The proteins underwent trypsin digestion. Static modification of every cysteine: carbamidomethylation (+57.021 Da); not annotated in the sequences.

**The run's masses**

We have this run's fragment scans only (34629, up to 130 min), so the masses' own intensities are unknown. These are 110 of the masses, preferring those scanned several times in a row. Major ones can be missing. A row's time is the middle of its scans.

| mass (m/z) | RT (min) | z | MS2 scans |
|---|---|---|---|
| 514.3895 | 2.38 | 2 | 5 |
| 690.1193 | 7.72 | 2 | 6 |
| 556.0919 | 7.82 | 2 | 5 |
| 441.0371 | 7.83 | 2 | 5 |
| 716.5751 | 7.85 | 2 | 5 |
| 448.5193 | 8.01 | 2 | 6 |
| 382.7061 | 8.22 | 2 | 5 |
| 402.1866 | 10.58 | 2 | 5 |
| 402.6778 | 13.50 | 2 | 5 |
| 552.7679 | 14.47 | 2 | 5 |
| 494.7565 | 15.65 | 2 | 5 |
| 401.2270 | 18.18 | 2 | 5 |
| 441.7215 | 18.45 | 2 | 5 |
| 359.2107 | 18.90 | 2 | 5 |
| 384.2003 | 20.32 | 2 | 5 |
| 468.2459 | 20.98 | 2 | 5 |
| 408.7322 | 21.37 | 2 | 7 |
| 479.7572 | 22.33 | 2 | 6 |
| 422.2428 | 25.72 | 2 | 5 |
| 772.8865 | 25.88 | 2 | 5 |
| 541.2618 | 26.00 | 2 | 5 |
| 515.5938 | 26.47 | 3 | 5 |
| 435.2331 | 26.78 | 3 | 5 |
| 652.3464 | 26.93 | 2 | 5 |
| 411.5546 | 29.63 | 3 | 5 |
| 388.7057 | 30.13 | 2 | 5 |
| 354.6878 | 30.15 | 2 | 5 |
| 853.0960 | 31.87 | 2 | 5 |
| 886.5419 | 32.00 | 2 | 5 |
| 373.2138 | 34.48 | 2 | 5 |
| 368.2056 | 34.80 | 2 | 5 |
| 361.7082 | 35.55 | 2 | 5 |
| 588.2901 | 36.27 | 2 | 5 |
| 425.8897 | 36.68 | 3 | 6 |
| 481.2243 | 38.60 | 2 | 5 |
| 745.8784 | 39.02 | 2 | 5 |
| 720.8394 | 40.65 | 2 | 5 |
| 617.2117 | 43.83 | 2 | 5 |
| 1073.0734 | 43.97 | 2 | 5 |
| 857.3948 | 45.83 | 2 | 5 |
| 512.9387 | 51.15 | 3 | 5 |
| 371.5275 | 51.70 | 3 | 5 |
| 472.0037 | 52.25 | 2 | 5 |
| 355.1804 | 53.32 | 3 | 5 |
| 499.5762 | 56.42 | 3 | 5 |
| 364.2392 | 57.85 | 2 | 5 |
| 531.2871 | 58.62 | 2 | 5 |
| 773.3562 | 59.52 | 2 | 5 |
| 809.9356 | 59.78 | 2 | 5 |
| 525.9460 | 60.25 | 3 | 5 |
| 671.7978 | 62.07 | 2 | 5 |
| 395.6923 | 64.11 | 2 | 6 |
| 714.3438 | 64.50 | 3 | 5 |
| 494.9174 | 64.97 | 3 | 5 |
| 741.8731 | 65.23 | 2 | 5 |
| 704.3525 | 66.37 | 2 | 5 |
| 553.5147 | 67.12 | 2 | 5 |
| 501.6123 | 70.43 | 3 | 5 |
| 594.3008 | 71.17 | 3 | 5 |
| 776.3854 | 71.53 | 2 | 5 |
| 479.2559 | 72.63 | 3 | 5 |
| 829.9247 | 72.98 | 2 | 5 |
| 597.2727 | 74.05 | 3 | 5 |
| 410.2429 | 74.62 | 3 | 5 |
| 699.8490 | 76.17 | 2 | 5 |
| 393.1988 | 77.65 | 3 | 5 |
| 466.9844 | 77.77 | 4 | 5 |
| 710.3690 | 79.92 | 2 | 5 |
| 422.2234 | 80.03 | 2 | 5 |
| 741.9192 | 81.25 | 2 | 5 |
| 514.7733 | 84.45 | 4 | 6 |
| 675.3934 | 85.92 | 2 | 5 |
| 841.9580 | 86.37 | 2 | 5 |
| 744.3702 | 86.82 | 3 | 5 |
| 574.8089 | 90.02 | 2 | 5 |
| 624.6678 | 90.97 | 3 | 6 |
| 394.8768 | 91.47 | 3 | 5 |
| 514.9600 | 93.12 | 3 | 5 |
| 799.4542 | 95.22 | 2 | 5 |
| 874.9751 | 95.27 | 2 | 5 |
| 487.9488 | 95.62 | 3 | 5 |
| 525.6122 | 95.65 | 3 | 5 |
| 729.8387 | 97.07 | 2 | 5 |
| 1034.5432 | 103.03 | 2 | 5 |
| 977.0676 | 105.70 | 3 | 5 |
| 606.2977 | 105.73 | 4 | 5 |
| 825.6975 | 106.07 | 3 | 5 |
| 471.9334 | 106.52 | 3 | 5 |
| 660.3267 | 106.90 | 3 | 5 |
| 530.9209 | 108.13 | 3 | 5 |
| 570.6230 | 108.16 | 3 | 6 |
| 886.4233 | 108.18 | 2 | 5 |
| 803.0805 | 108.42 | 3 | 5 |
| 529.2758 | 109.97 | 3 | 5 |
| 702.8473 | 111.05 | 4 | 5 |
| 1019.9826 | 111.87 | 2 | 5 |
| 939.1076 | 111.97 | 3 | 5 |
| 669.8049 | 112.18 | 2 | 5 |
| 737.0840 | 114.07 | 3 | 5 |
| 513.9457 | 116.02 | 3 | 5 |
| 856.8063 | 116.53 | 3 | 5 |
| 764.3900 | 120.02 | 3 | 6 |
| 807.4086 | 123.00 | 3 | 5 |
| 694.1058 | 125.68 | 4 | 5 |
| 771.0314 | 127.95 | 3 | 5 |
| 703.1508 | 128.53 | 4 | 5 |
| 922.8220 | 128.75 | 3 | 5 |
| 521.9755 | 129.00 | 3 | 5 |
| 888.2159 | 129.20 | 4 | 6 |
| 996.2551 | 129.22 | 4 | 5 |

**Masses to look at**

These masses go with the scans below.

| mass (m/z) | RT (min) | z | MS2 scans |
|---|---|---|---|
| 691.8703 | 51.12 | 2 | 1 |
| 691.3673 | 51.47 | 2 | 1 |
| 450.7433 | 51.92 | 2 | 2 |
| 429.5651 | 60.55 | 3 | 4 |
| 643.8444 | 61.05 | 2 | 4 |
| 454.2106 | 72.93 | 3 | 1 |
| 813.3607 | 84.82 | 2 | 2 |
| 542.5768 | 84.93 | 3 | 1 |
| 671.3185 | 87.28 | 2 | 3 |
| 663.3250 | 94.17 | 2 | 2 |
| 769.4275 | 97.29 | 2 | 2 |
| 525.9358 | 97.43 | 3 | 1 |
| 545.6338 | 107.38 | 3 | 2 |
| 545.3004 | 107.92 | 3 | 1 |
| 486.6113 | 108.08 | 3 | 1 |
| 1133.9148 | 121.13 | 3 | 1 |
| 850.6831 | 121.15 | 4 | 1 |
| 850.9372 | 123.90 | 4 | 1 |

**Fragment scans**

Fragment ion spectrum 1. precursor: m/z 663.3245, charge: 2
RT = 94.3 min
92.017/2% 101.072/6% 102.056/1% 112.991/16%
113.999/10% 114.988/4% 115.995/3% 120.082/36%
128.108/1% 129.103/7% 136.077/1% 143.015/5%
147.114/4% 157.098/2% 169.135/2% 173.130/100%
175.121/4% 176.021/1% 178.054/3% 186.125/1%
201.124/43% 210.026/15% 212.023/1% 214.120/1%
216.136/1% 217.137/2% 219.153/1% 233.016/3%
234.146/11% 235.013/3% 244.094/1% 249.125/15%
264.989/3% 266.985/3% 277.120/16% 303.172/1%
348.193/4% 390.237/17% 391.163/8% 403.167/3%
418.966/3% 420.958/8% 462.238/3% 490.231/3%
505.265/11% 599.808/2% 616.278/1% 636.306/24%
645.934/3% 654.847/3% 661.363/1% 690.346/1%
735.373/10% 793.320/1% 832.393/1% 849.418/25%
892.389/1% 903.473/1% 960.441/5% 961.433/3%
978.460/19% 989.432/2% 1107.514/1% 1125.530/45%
Fragment annotation: 147.114 [y1+ +K], 234.146 [y2+ +S], 390.237 [y4+ +GV], 505.265 [y5+ +D], 636.306 [y6+ +M], 735.373 [y7+ +V], 849.418 [y8+ +N], 978.460 [y9+ +E], 1125.530 [y10+ +F], 201.124 [b2+ +TV], 348.193 [b3+ +F], 690.346 [b6+ +ENV], 129.103 [y1-H2O+], 216.136 [y2-H2O+], 832.393 [y8-NH3+], 960.441 [y9-H2O+], 961.433 [y9-NH3+], 1107.514 [y10-H2O+], 173.130 [a2+], 157.098 [GV internal], 186.125 [NV-CO internal], 214.120 [NV internal], 244.094 [EN internal], 249.125 [FE-CO internal], 277.120 [FE internal], 391.163 [FEN internal], 403.167 [VMDG internal], 490.231 [VFEN internal], 102.056 [imm(E)], 120.082 [imm(F)]
Rank 1: TVFENVMDGVSK
How sure: confident

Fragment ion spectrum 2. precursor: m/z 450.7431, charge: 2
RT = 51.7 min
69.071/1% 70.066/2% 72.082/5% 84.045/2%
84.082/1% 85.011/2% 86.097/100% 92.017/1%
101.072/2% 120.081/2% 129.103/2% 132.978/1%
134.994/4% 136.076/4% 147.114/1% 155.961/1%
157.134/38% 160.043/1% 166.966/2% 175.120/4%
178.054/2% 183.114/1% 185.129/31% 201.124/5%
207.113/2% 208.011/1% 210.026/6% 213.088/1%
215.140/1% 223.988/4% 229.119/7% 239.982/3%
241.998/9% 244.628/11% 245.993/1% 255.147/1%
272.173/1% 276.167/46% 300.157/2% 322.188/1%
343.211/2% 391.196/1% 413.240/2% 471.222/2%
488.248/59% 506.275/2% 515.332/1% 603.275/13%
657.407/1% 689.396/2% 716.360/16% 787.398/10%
Fragment annotation: 175.120 [y1+ +R], 276.167 [y2+ +T], 391.196 [y3+ +D], 488.248 [y4+ +P], 244.628 [y4++], 603.275 [y5+ +D], 716.360 [y6+ +I], 787.398 [y7+ +A], 185.129 [b2+ +LA], 413.240 [b4+ +ID], 471.222 [y4-NH3+], 157.134 [a2+], 201.124 [ID-CO internal], 213.088 [DP internal], 229.119 [ID internal], 300.157 [AID internal], 70.066 [imm(P)], 86.097 [imm(L/I)]
Rank 1: LAIDPDTR
How sure: confident

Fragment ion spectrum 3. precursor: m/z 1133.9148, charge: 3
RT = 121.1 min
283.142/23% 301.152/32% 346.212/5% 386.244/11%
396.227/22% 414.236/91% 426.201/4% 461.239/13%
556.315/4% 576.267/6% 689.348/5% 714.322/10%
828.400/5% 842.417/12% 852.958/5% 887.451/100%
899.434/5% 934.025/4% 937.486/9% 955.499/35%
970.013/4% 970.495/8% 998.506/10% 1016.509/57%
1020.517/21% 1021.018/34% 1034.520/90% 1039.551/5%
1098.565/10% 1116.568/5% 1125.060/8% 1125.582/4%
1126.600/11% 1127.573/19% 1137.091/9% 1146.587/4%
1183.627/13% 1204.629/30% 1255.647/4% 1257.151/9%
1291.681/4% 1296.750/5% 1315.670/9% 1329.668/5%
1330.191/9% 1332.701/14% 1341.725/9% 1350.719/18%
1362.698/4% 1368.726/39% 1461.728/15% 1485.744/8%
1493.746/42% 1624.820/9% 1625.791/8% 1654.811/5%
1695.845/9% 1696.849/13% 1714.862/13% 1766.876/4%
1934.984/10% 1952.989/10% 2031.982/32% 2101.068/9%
Fragment annotation: 346.212 [y3+ +QAK], 461.239 [y4+ +D], 576.267 [y5+ +D], 689.348 [y6+ +L], 887.451 [y8+ +PT], 1034.520 [y9+ +F], 1204.629 [y11+ +AV], 1332.701 [y12+ +Q], 1461.728 [y13+ +E], 1624.820 [y14+ +Y], 1695.845 [y15+ +A], 1766.876 [y16+ +A], 1934.984 [y18+ +PA], 2031.982 [y19+ +P], 1016.509 [y19++], 1137.091 [y21++ +KL], 1493.746 [y27++], 301.152 [b3+ +N(+0.98)GK], 414.236 [b4+ +I], 899.434 [b8+], 1255.647 [b11+ +LDK], 1368.726 [b12+ +L], 852.958 [b16++], 970.013 [b18++ +AY], 1098.565 [b20++ +EQ], 1183.627 [b22++ +AV], 1257.151 [b23++ +F], 1116.568 [y10-NH3+], 1315.670 [y12-NH3+], 283.142 [b3-H2O+], 396.227 [b4-H2O+], 1350.719 [b12-H2O+], 1125.060 [b21-H2O++], 1125.582 [b21-NH3++], 386.244 [a4+], 714.322 [PQEMLD internal], 1696.849 [y15+ isotope]
Rank 1: N(+0.98)GKIPQEMLDKLPPAAAYEQAVFPTLDDQAK
How sure: confident

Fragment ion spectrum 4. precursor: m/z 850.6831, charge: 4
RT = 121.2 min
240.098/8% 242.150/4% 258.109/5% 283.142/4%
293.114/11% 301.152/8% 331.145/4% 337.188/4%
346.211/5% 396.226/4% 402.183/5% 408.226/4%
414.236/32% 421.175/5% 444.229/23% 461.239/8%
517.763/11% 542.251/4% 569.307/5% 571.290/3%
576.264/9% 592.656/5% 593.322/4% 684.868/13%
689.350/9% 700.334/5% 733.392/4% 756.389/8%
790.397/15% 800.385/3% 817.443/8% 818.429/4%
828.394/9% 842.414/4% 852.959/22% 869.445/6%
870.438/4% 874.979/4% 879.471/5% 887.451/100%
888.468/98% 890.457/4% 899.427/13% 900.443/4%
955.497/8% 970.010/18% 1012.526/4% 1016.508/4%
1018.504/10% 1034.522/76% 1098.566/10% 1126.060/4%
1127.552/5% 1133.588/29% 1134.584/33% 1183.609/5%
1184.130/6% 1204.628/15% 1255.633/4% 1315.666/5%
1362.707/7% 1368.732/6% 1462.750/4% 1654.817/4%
Same neutral mass as scan 3, at another charge and at about the same time. Recurring here: that scan's y3+, y4+, y5+, y6+, y8+, y9+, y11+ and y19++.
Fragment annotation: 346.211 [y3+ +QAK], 461.239 [y4+ +D], 576.264 [y5+ +D], 689.350 [y6+ +L], 790.397 [y7+ +T], 887.451 [y8+ +P], 444.229 [y8++], 1034.522 [y9+ +F], 517.763 [y9++], 1133.588 [y10+ +V], 1204.628 [y11+ +A], 1016.508 [y19++], 301.152 [b3+ +N(+0.98)GK], 414.236 [b4+ +I], 899.427 [b8+], 1012.526 [b9+ +L], 1127.552 [b10+ +D], 1255.633 [b11+ +K], 1368.732 [b12+ +L], 684.868 [b12++], 733.392 [b13++ +P], 817.443 [b15++ +PA], 852.959 [b16++ +A], 888.468 [b17++ +A], 592.656 [b17+++], 970.010 [b18++ +Y], 1098.566 [b20++ +EQ], 756.389 [b21+++ +A], 1183.609 [b22++ +V], 869.445 [y8-H2O+], 1315.666 [y12-NH3+], 283.142 [b3-H2O+], 396.226 [b4-H2O+], 879.471 [b17-H2O++], 240.098 [QE-H2O internal], 258.109 [QE internal], 293.114 [YE internal], 337.188 [PPAA internal], 408.226 [PPAAA internal], 421.175 [YEQ internal], 542.251 [PTLDD internal], 571.290 [PPAAAY internal], 1134.584 [y10+ isotope]
Rank 1: N(+0.98)GKIPQEMLDKLPPAAAYEQAVFPTLDDQAK
How sure: confident

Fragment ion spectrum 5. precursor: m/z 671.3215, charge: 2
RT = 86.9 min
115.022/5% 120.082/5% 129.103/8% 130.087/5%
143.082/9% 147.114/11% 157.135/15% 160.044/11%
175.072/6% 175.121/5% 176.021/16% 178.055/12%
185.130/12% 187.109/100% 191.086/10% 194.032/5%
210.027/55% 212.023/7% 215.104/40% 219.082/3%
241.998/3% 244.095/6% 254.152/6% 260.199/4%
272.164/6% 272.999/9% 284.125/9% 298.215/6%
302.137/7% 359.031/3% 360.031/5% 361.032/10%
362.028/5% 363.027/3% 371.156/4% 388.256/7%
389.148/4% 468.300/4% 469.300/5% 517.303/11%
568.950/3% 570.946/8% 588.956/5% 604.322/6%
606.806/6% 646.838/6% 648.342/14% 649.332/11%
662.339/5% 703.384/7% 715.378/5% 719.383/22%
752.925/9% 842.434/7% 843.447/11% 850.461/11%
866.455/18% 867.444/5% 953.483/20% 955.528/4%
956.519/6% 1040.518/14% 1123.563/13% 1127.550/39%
Fragment annotation: 147.114 [y1+ +K], 260.199 [y2+ +I], 388.256 [y3+ +Q], 517.303 [y4+ +E], 648.342 [y5+ +M], 719.383 [y6+ +A], 866.455 [y7+ +F], 953.483 [y8+ +S], 1040.518 [y9+ +S], 1127.550 [y10+ +S], 215.104 [b2+ +DV], 302.137 [b3+ +S], 129.103 [y1-H2O+], 130.087 [y1-NH3+], 284.125 [b3-H2O+], 371.156 [b4-H2O+], 187.109 [a2+], 175.072 [SS internal], 120.082 [imm(F)]
Rank 1: DVSSSFAMEQIK
How sure: confident

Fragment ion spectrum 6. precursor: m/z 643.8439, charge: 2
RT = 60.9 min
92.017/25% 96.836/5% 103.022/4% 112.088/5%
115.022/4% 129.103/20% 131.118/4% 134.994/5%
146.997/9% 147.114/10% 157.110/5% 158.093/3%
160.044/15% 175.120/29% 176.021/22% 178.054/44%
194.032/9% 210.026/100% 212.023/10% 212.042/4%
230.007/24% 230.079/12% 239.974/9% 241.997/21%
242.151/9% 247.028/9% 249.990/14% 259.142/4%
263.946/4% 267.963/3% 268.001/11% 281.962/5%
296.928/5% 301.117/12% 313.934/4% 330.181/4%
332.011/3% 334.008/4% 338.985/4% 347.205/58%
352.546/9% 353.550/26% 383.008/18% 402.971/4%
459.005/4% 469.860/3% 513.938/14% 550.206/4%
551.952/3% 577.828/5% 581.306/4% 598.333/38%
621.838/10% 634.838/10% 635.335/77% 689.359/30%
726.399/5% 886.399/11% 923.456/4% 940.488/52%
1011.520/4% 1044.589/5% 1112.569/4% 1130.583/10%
Fragment annotation: 175.120 [y1+ +R], 347.205 [y3+ +AT], 689.359 [y6+ +QVD], 1130.583 [y11+], 598.333 [b6+], 726.399 [b7+ +Q], 940.488 [b9+ +VD], 1011.520 [b10+ +A], 1112.569 [b11+ +T], 157.110 [y1-H2O+], 158.093 [y1-NH3+], 259.142 [y2-NH3+], 330.181 [y3-NH3+], 581.306 [b6-NH3+], 923.456 [b9-NH3+], 634.838 [prec-H2O++], 635.335 [prec-NH3++], 112.088 [imm(R-NH3)]
Rank 1: RGGIVDQVDATR
How sure: confident

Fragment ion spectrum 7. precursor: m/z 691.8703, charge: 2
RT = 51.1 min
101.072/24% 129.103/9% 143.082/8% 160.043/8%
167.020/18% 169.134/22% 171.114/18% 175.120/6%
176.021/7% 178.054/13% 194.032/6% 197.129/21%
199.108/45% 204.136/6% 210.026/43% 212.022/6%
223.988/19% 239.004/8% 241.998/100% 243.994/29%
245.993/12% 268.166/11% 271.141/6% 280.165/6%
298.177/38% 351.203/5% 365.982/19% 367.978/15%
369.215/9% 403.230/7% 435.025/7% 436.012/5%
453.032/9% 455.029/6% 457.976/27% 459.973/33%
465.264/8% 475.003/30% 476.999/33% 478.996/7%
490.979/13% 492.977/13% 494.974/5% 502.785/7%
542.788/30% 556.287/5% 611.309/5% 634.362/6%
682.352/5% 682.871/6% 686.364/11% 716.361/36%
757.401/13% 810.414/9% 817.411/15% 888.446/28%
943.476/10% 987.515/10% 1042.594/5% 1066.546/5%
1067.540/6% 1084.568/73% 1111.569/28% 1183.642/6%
Fragment annotation: 204.136 [y2+ +GK], 403.230 [y4+ +AQ], 716.361 [y7+ +PTD], 817.411 [y8+ +T], 888.446 [y9+ +A], 987.515 [y10+ +V], 1084.568 [y11+ +P], 542.788 [y11++], 1183.642 [y12+ +V], 199.108 [b2+ +TP], 298.177 [b3+ +V], 129.103 [y1-H2O+], 1067.540 [y11-NH3+], 280.165 [b3-H2O+], 171.114 [a2+], 268.166 [PVA internal], 369.215 [PVAT internal], 101.072 [imm(Q)]
Rank 1: TPVPVATPTDAQGK at M+1
How sure: confident

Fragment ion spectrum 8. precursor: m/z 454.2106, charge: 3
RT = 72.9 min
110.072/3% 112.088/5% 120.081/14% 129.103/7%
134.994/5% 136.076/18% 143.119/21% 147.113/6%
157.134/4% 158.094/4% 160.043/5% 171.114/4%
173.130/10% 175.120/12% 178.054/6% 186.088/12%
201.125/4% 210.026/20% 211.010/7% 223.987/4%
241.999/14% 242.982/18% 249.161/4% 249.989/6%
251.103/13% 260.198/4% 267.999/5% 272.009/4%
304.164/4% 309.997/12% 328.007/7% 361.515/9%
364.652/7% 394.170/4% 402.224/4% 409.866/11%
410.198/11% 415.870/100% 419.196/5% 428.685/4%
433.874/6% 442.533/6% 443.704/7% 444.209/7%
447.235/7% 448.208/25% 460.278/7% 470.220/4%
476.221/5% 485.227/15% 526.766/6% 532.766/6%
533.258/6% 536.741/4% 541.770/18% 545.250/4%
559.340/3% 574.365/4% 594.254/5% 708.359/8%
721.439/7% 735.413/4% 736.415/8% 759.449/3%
Fragment annotation: 175.120 [y1+ +R], 545.250 [y9++], 536.741 [b8++], 158.094 [y1-NH3+], 594.254 [y10-NH3++], 470.220 [b7-H2O++], 448.208 [prec-H2O+++], 112.088 [imm(R-NH3)]
Rank 1: RDDWMRPDGGR
How sure: doubtful
Not ruled out: FGEDDYAVAFAR [doubtful]
The evidence is split between these peptides.

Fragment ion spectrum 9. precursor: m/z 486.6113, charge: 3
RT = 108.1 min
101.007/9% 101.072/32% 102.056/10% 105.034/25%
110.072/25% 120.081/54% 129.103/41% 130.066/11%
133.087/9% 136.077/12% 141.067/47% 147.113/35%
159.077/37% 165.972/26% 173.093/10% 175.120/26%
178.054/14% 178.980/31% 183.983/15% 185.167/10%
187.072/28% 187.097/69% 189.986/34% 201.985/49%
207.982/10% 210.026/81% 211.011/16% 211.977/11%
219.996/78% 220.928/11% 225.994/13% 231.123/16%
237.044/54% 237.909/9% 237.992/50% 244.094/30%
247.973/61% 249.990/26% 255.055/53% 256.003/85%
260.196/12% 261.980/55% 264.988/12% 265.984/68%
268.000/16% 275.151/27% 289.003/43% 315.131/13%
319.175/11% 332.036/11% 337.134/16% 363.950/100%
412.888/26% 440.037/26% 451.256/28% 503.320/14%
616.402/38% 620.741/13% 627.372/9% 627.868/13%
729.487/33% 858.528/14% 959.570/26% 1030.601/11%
Fragment annotation: 147.113 [y1+ +K], 260.196 [y2+ +I], 503.320 [y4+ +DK], 616.402 [y5+ +I], 729.487 [y6+ +I], 858.528 [y7+ +E], 959.570 [y8+ +T], 1030.601 [y9+ +A], 187.072 [b2+ +AD], 315.131 [b3+ +Q], 129.103 [y1-H2O+], 627.372 [y11-H2O++], 627.868 [y11-NH3++], 159.077 [a2+], 101.072 [imm(Q)], 102.056 [imm(E)]
Rank 1: ADQLATEIIDKIK
How sure: fairly confident

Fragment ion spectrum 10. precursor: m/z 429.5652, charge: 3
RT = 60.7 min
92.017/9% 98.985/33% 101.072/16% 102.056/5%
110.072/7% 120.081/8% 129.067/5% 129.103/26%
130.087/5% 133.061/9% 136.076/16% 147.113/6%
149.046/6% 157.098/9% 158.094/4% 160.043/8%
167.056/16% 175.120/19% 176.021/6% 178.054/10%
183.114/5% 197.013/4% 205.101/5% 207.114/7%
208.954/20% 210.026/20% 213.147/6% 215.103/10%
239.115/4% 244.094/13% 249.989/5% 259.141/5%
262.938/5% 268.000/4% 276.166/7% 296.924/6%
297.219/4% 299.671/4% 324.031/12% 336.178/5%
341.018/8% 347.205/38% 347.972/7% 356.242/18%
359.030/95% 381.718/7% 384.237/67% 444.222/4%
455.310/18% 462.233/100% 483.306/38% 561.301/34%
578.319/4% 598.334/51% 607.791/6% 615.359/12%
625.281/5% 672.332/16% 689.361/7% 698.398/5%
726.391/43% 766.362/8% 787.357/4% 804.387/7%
Same neutral mass as scan 6, at another charge and at about the same time. The peaks in common include scan 6's b6+, b7+, y1+, y3+ and y6+.
Fragment annotation: 175.120 [y1+ +R], 276.166 [y2+ +T], 347.205 [y3+ +A], 462.233 [y4+ +D], 561.301 [y5+ +V], 689.361 [y6+ +Q], 804.387 [y7+ +D], 384.237 [b4+], 483.306 [b5+ +V], 598.334 [b6+ +D], 299.671 [b6++], 726.391 [b7+ +Q], 158.094 [y1-NH3+], 259.141 [y2-NH3+], 444.222 [y4-H2O+], 672.332 [y6-NH3+], 336.178 [y6-H2O++], 787.357 [y7-NH3+], 356.242 [a4+], 455.310 [a5+], 698.398 [a7+], 215.103 [VD internal], 244.094 [DQ internal], 101.072 [imm(Q)]
Rank 1: RGGIVDQVDATR
How sure: confident

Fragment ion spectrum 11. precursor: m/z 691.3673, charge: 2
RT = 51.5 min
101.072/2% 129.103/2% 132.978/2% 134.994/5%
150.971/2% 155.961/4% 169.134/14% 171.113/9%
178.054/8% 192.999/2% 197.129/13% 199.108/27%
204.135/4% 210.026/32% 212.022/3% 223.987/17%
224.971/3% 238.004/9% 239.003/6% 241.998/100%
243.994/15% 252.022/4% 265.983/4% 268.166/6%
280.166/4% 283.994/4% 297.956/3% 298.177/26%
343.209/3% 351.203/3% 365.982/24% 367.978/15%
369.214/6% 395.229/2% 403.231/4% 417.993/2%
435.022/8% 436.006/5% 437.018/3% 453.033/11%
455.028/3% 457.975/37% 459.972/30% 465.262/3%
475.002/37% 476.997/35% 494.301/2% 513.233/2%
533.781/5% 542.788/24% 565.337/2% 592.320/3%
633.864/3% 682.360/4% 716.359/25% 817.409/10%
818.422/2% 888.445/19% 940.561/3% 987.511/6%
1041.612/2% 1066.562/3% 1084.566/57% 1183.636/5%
Fragment annotation: 204.135 [y2+ +GK], 403.231 [y4+ +AQ], 716.359 [y7+ +PTD], 817.409 [y8+ +T], 888.445 [y9+ +A], 987.511 [y10+ +V], 1084.566 [y11+ +P], 542.788 [y11++], 1183.636 [y12+ +V], 592.320 [y12++], 199.108 [b2+ +TP], 298.177 [b3+ +V], 395.229 [b4+ +P], 494.301 [b5+ +V], 565.337 [b6+ +A], 129.103 [y1-H2O+], 1066.562 [y11-H2O+], 533.781 [y11-H2O++], 280.166 [b3-H2O+], 171.113 [a2+], 682.360 [prec-H2O++], 268.166 [PVA internal], 369.214 [PVAT internal], 513.233 [PTDAQ internal], 101.072 [imm(Q)]
Rank 1: TPVPVATPTDAQGK
How sure: confident

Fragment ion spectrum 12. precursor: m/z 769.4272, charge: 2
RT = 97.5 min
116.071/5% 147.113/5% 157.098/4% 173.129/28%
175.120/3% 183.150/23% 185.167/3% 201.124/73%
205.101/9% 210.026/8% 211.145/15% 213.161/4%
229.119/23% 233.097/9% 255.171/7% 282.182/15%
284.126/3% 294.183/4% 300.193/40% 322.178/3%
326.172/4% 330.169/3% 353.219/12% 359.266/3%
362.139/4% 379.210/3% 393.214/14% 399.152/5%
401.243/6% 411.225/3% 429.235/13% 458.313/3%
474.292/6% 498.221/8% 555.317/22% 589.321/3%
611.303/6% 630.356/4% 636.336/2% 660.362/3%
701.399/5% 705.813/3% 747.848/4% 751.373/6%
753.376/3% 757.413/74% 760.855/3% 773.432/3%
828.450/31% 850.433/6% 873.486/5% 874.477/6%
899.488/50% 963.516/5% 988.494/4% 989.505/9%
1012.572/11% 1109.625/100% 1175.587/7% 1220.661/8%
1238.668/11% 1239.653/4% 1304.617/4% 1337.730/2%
Fragment annotation: 147.113 [y1+ +K], 359.266 [y3+ +VL], 474.292 [y4+ +D], 589.321 [y5+ +D], 660.362 [y6+ +A], 757.413 [y7+ +P], 379.210 [y7++], 828.450 [y8+ +A], 899.488 [y9+ +A], 1012.572 [y10+ +I], 1109.625 [y11+ +P], 555.317 [y11++], 1238.668 [y12+ +E], 1337.730 [y13+ +V], 201.124 [b2+ +SL], 300.193 [b3+ +V], 429.235 [b4+ +E], 1220.661 [y12-H2O+], 282.182 [b3-H2O+], 411.225 [b4-H2O+], 173.129 [a2+], 401.243 [a4+], 183.150 [PI-CO internal], 185.167 [LV-CO internal], 211.145 [PI internal], 213.161 [LV internal], 229.119 [VE internal], 284.126 [PAD internal], 326.172 [VEP internal], 353.219 [PIAA internal], 399.152 [PADD internal], 498.221 [PADDV internal], 611.303 [PADDVL internal]
Rank 1: SLVEPIAAPADDVLK
How sure: confident

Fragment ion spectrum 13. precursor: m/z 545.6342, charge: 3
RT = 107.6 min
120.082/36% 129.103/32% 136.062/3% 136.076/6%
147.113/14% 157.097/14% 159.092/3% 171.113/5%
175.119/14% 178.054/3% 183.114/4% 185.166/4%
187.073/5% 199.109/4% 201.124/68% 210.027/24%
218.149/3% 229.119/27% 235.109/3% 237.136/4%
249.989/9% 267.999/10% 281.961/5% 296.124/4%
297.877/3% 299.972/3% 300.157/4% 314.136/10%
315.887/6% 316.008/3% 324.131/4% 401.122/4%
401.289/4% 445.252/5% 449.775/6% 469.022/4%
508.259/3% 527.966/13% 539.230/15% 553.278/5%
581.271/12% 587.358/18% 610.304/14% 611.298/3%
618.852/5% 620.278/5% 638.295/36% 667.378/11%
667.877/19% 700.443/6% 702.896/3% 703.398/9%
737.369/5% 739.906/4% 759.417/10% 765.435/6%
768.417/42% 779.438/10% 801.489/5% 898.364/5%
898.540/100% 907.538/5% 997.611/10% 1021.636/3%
Fragment annotation: 147.113 [y1+ +K], 218.149 [y2+ +A], 779.438 [y7+], 907.538 [y8+ +K], 618.852 [y11++ +TDL], 667.378 [y12++ +P], 445.252 [y12+++], 702.896 [y13++ +A], 759.417 [y14++ +L], 229.119 [b2+ +DL], 300.157 [b3+ +A], 129.103 [y1-H2O+], 201.124 [a2+], 296.124 [PTD-H2O internal], 314.136 [PTD internal], 136.076 [imm(Y)], 667.877 [y12++ isotope], 703.398 [y13++ isotope]
Rank 1: DLAPTDLKGLVEYAK at M+2
How sure: confident

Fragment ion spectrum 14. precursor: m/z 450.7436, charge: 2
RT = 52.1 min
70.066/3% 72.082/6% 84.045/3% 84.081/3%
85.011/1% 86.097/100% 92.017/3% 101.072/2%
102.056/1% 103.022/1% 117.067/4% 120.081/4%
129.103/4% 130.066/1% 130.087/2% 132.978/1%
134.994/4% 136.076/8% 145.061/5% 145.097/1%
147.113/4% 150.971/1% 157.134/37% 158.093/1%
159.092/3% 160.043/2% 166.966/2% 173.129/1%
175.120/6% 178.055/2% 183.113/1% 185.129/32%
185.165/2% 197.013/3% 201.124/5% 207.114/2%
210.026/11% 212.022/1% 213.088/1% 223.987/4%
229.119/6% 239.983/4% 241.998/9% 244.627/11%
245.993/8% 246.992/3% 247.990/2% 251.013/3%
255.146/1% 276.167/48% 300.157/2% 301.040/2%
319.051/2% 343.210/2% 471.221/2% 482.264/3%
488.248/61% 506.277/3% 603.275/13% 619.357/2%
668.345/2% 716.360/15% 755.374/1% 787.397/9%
The same precursor as scan 2 and at about the same time. The peaks in common include scan 2's b2+, y1+, y2+, y4+, y4++, y5+, y6+ and y7+.
Fragment annotation: 175.120 [y1+ +R], 276.167 [y2+ +T], 488.248 [y4+ +PD], 244.627 [y4++], 603.275 [y5+ +D], 716.360 [y6+ +I], 787.397 [y7+ +A], 185.129 [b2+ +LA], 158.093 [y1-NH3+], 471.221 [y4-NH3+], 157.134 [a2+], 201.124 [ID-CO internal], 213.088 [DP internal], 229.119 [ID internal], 300.157 [AID internal], 70.066 [imm(P)], 86.097 [imm(L/I)]
Rank 1: LAIDPDTR
How sure: confident

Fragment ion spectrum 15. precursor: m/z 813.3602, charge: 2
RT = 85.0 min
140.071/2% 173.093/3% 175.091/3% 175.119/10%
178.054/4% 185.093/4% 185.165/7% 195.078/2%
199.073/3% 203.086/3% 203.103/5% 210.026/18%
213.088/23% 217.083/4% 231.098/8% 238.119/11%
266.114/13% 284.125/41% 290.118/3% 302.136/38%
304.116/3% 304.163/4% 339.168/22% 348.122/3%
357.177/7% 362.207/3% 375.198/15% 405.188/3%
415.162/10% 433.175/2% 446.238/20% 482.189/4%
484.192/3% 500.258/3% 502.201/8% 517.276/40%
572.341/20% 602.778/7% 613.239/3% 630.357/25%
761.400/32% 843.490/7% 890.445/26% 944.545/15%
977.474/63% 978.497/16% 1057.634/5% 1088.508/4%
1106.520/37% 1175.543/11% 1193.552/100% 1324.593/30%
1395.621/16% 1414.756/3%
Fragment annotation: 175.119 [y1+ +R], 304.163 [y2+ +E], 375.198 [y3+ +A], 446.238 [y4+ +A], 517.276 [y5+ +A], 630.357 [y6+ +I], 761.400 [y7+ +M], 890.445 [y8+ +E], 977.474 [y9+ +S], 1106.520 [y10+ +E], 1193.552 [y11+ +S], 1324.593 [y12+ +M], 1395.621 [y13+ +A], 231.098 [b2+ +ET], 302.136 [b3+ +A], 433.175 [b4+ +M], 1088.508 [y10-H2O+], 1175.543 [y11-H2O+], 213.088 [b2-H2O+], 284.125 [b3-H2O+], 415.162 [b4-H2O+], 502.201 [b5-H2O+], 203.103 [a2+], 173.093 [TA internal], 175.091 [AM-CO internal], 199.073 [SE-H2O internal], 203.086 [AM internal], 217.083 [SE internal], 290.118 [AMS internal], 304.116 [SES internal], 348.122 [MSE internal]
Rank 1: ETAMSESEMIAAAER
How sure: confident
Apparently also in the isolation window: IVGGNELTGTIPISGAK, 2+, precursor 813.96. Ions: 362.207 [y4+], 572.341 [y6+], 944.545 [y10+], 1057.634 [y11+], 1414.756 [y15+]

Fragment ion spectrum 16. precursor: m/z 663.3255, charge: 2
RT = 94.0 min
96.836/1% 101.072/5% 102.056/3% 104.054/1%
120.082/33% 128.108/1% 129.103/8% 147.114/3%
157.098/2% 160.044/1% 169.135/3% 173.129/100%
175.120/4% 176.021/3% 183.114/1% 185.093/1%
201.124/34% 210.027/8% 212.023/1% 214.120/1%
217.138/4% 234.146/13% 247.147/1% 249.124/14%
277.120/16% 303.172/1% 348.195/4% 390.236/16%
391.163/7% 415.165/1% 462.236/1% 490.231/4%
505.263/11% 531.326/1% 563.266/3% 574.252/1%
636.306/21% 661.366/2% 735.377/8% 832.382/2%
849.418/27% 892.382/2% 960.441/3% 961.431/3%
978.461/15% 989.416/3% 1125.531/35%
The same precursor as scan 1 and at about the same time. Shared peaks include that scan's y2+, y4+, y5+, y6+, y7+, y8+, y9+ and y10+.
Fragment annotation: 147.114 [y1+ +K], 234.146 [y2+ +S], 390.236 [y4+ +GV], 505.263 [y5+ +D], 636.306 [y6+ +M], 735.377 [y7+ +V], 849.418 [y8+ +N], 978.461 [y9+ +E], 1125.531 [y10+ +F], 563.266 [y10++], 201.124 [b2+ +TV], 348.195 [b3+ +F], 129.103 [y1-H2O+], 961.431 [y9-NH3+], 183.114 [b2-H2O+], 574.252 [b5-NH3+], 173.129 [a2+], 157.098 [GV internal], 214.120 [NV internal], 247.147 [VF internal], 249.124 [FE-CO internal], 277.120 [FE internal], 391.163 [FEN internal], 490.231 [VFEN internal], 102.056 [imm(E)], 104.054 [imm(M)], 120.082 [imm(F)]
Rank 1: TVFENVMDGVSK
How sure: confident

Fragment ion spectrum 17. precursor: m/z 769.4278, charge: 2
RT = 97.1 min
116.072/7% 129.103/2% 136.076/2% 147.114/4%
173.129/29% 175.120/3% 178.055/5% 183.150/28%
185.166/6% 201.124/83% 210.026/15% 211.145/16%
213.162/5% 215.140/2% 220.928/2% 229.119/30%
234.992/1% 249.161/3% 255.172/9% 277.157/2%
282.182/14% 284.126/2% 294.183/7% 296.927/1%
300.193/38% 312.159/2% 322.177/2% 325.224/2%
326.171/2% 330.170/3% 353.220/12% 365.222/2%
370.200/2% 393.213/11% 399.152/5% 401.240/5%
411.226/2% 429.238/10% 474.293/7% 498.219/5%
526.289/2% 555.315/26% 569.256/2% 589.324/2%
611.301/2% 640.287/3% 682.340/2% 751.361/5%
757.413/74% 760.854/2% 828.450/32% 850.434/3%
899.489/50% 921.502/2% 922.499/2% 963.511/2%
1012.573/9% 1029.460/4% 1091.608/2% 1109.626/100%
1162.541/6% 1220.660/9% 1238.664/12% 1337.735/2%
Same precursor as scan 12 and at about the same time. The peaks in common include scan 12's y7+, y8+, y9+, y10+, y11+, y11++, y12+ and y13+.
Fragment annotation: 147.114 [y1+ +K], 474.293 [y4+ +DVL], 589.324 [y5+ +D], 757.413 [y7+ +PA], 828.450 [y8+ +A], 899.489 [y9+ +A], 1012.573 [y10+ +I], 1109.626 [y11+ +P], 555.315 [y11++], 1238.664 [y12+ +E], 1337.735 [y13+ +V], 201.124 [b2+ +SL], 300.193 [b3+ +V], 429.238 [b4+ +E], 526.289 [b5+ +P], 129.103 [y1-H2O+], 370.200 [y7-H2O++], 1091.608 [y11-H2O+], 1220.660 [y12-H2O+], 282.182 [b3-H2O+], 411.226 [b4-H2O+], 173.129 [a2+], 401.240 [a4+], 183.150 [PI-CO internal], 185.166 [LV-CO internal], 211.145 [PI internal], 213.162 [LV internal], 229.119 [VE internal], 284.126 [PAD internal], 326.171 [VEP internal], 353.220 [PIAA internal], 399.152 [PADD internal], 498.219 [PADDV internal]
Rank 1: SLVEPIAAPADDVLK
How sure: confident

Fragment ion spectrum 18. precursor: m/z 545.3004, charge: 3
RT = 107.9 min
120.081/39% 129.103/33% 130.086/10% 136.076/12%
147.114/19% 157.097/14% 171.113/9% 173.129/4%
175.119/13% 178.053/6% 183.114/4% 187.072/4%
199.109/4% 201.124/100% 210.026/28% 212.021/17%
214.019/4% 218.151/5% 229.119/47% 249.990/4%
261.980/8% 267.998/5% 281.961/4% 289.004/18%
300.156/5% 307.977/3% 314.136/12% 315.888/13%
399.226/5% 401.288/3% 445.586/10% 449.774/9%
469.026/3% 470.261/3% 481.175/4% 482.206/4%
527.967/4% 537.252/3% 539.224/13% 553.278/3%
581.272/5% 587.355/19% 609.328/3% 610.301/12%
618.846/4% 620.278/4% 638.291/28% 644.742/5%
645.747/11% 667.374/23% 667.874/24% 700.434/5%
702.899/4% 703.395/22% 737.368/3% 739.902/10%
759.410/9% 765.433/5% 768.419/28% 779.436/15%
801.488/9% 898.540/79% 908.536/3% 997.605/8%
Fragment annotation: 147.114 [y1+ +K], 218.151 [y2+ +A], 609.328 [y5+ +VEY], 779.436 [y7+ +GL], 618.846 [y11++], 667.374 [y12++ +P], 702.899 [y13++ +A], 229.119 [b2+ +DL], 300.156 [b3+ +A], 129.103 [y1-H2O+], 130.086 [y1-NH3+], 201.124 [a2+], 314.136 [PTD internal], 399.226 [GLVE internal], 136.076 [imm(Y)], 667.874 [y12++ isotope], 703.395 [y13++ isotope]
Rank 1: DLAPTDLKGLVEYAK at M+1
How sure: confident

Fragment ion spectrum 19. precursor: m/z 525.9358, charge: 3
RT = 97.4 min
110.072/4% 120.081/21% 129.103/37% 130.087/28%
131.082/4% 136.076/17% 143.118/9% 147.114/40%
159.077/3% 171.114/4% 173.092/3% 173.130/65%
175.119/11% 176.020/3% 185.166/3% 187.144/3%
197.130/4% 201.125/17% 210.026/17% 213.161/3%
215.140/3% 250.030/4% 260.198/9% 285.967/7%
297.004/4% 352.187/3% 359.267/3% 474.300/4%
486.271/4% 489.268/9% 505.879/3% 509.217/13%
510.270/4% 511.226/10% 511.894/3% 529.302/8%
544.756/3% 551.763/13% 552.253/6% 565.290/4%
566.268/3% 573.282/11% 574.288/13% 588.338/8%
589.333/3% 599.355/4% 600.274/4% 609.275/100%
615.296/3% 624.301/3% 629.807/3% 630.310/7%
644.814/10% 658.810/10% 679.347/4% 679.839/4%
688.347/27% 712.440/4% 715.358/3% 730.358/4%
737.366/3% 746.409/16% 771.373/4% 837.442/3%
Fragment annotation: 147.114 [y1+ +K], 260.198 [y2+ +L], 359.267 [y3+ +V], 474.300 [y4+ +D], 574.288 [y11++], 688.347 [y13++ +VE], 201.125 [b2+ +SL], 129.103 [y1-H2O+], 130.087 [y1-NH3+], 565.290 [y11-H2O++], 629.807 [y12-H2O++], 679.347 [y13-H2O++], 679.839 [y13-NH3++], 173.130 [a2+]
Rank 1: SLVEPIAAPADDVLK and a calcium ion in place of two protons (+37.947 Da), position not fixed by the fragments
How sure: tentative

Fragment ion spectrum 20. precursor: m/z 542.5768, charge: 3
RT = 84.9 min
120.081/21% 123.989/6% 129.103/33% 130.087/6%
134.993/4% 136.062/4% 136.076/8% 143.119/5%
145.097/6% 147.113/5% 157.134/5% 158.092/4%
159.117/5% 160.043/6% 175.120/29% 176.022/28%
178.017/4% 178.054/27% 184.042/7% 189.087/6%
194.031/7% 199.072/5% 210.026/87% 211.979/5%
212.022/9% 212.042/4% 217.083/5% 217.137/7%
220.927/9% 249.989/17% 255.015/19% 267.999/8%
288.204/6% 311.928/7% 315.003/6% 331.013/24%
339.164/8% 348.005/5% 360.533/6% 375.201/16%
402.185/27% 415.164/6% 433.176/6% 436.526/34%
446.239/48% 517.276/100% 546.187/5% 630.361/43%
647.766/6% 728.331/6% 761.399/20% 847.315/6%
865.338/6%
The same neutral mass as scan 15, at another charge and at about the same time. The peaks in common include that scan's b4+, y1+, y3+, y4+, y5+, y6+ and y7+.
Fragment annotation: 175.120 [y1+ +R], 375.201 [y3+ +AE], 446.239 [y4+ +A], 517.276 [y5+ +A], 630.361 [y6+ +I], 761.399 [y7+ +M], 433.176 [b4+], 158.092 [y1-NH3+], 415.164 [b4-H2O+], 847.315 [b8-H2O+]
Rank 1: ETAMSESEMIAAAER
How sure: confident

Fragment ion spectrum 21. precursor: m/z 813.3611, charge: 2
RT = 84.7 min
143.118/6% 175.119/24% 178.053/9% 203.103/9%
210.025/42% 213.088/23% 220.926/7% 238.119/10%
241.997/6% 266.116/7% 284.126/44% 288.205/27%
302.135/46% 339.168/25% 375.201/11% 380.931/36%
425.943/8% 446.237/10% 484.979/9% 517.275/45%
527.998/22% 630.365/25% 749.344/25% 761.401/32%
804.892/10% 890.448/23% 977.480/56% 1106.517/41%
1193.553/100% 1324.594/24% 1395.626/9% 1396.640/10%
The same neutral mass as scan 20, in a different charge state and at about the same time. Recurring here: that scan's y1+, y3+, y4+, y5+, y6+ and y7+.
Fragment annotation: 175.119 [y1+ +R], 375.201 [y3+ +AE], 446.237 [y4+ +A], 517.275 [y5+ +A], 630.365 [y6+ +I], 761.401 [y7+ +M], 890.448 [y8+ +E], 977.480 [y9+ +S], 1106.517 [y10+ +E], 1193.553 [y11+ +S], 1324.594 [y12+ +M], 1395.626 [y13+ +A], 302.135 [b3+ +ETA], 213.088 [b2-H2O+], 284.126 [b3-H2O+], 203.103 [a2+], 1396.640 [y13+ isotope]
Rank 1: ETAMSESEMIAAAER
How sure: confident

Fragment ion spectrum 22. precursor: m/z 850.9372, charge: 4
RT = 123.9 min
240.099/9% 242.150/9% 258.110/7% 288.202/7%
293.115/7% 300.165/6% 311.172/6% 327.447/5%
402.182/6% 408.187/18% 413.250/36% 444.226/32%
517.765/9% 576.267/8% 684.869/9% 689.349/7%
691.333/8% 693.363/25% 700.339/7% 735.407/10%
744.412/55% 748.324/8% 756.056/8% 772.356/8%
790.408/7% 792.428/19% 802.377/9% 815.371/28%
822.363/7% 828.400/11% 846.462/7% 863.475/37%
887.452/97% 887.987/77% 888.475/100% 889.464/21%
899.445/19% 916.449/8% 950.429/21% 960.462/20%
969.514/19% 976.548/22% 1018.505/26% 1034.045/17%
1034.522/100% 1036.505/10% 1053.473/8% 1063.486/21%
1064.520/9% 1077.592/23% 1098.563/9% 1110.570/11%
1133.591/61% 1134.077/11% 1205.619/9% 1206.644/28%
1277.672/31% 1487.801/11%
Fragment annotation: 576.267 [y5+], 689.349 [y6+ +L], 790.408 [y7+ +T], 887.452 [y8+ +P], 444.226 [y8++], 1034.522 [y9+ +F], 517.765 [y9++], 1133.591 [y10+ +V], 300.165 [b3+ +NGK], 413.250 [b4+ +I], 899.445 [b8+], 684.869 [b12++], 888.475 [b17++], 1098.563 [b20++ +YEQ], 1134.077 [b21++ +A], 311.172 [b6-H2O++], 240.099 [EQ-H2O internal], 258.110 [EQ internal], 293.115 [YE internal]
Rank 1: NGKIPQ(+0.98)EMLDKLPPAAAYEQAVFPTLDDQAK at M+1
How sure: doubtful
Not ruled out: NGKIPQEMLDKLPPAAAYEQ(+0.98)AVFPTLDDQAK at M+1 [doubtful]; NGKIPQEMLDKLPPAAAYEQAVFPTLDDQAK at M+2 [doubtful]; N(+0.98)GKIPQEMLDKLPPAAAYEQAVFPTLDDQAK at M+1 [doubtful]
The 1 Da shift has two readings: isotope or deamidation.

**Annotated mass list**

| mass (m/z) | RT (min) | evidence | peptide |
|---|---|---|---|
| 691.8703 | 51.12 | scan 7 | TPVPVATPTDAQGK at M+1 |
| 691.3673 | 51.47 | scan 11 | TPVPVATPTDAQGK |
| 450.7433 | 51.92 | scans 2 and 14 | LAIDPDTR |
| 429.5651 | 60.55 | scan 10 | RGGIVDQVDATR |
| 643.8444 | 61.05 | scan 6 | RGGIVDQVDATR |
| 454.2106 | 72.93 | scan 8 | RDDWMRPDGGR (only a guess) |
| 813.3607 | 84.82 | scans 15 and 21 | ETAMSESEMIAAAER |
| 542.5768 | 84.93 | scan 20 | ETAMSESEMIAAAER |
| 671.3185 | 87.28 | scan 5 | DVSSSFAMEQIK |
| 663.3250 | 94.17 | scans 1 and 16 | TVFENVMDGVSK |
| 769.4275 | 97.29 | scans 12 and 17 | SLVEPIAAPADDVLK |
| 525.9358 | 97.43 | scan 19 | SLVEPIAAPADDVLK, carrying a calcium ion in place of two protons (+37.947 Da) at an undetermined site (only a guess) |
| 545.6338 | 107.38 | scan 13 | DLAPTDLKGLVEYAK at M+2 |
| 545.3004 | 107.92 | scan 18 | DLAPTDLKGLVEYAK at M+1 |
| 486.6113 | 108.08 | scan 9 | ADQLATEIIDKIK |
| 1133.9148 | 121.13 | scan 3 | N(+0.98)GKIPQEMLDKLPPAAAYEQAVFPTLDDQAK |
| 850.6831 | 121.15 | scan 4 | N(+0.98)GKIPQEMLDKLPPAAAYEQAVFPTLDDQAK |
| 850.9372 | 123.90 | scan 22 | NGKIPQ(+0.98)EMLDKLPPAAAYEQAVFPTLDDQAK at M+1 (uncertain) |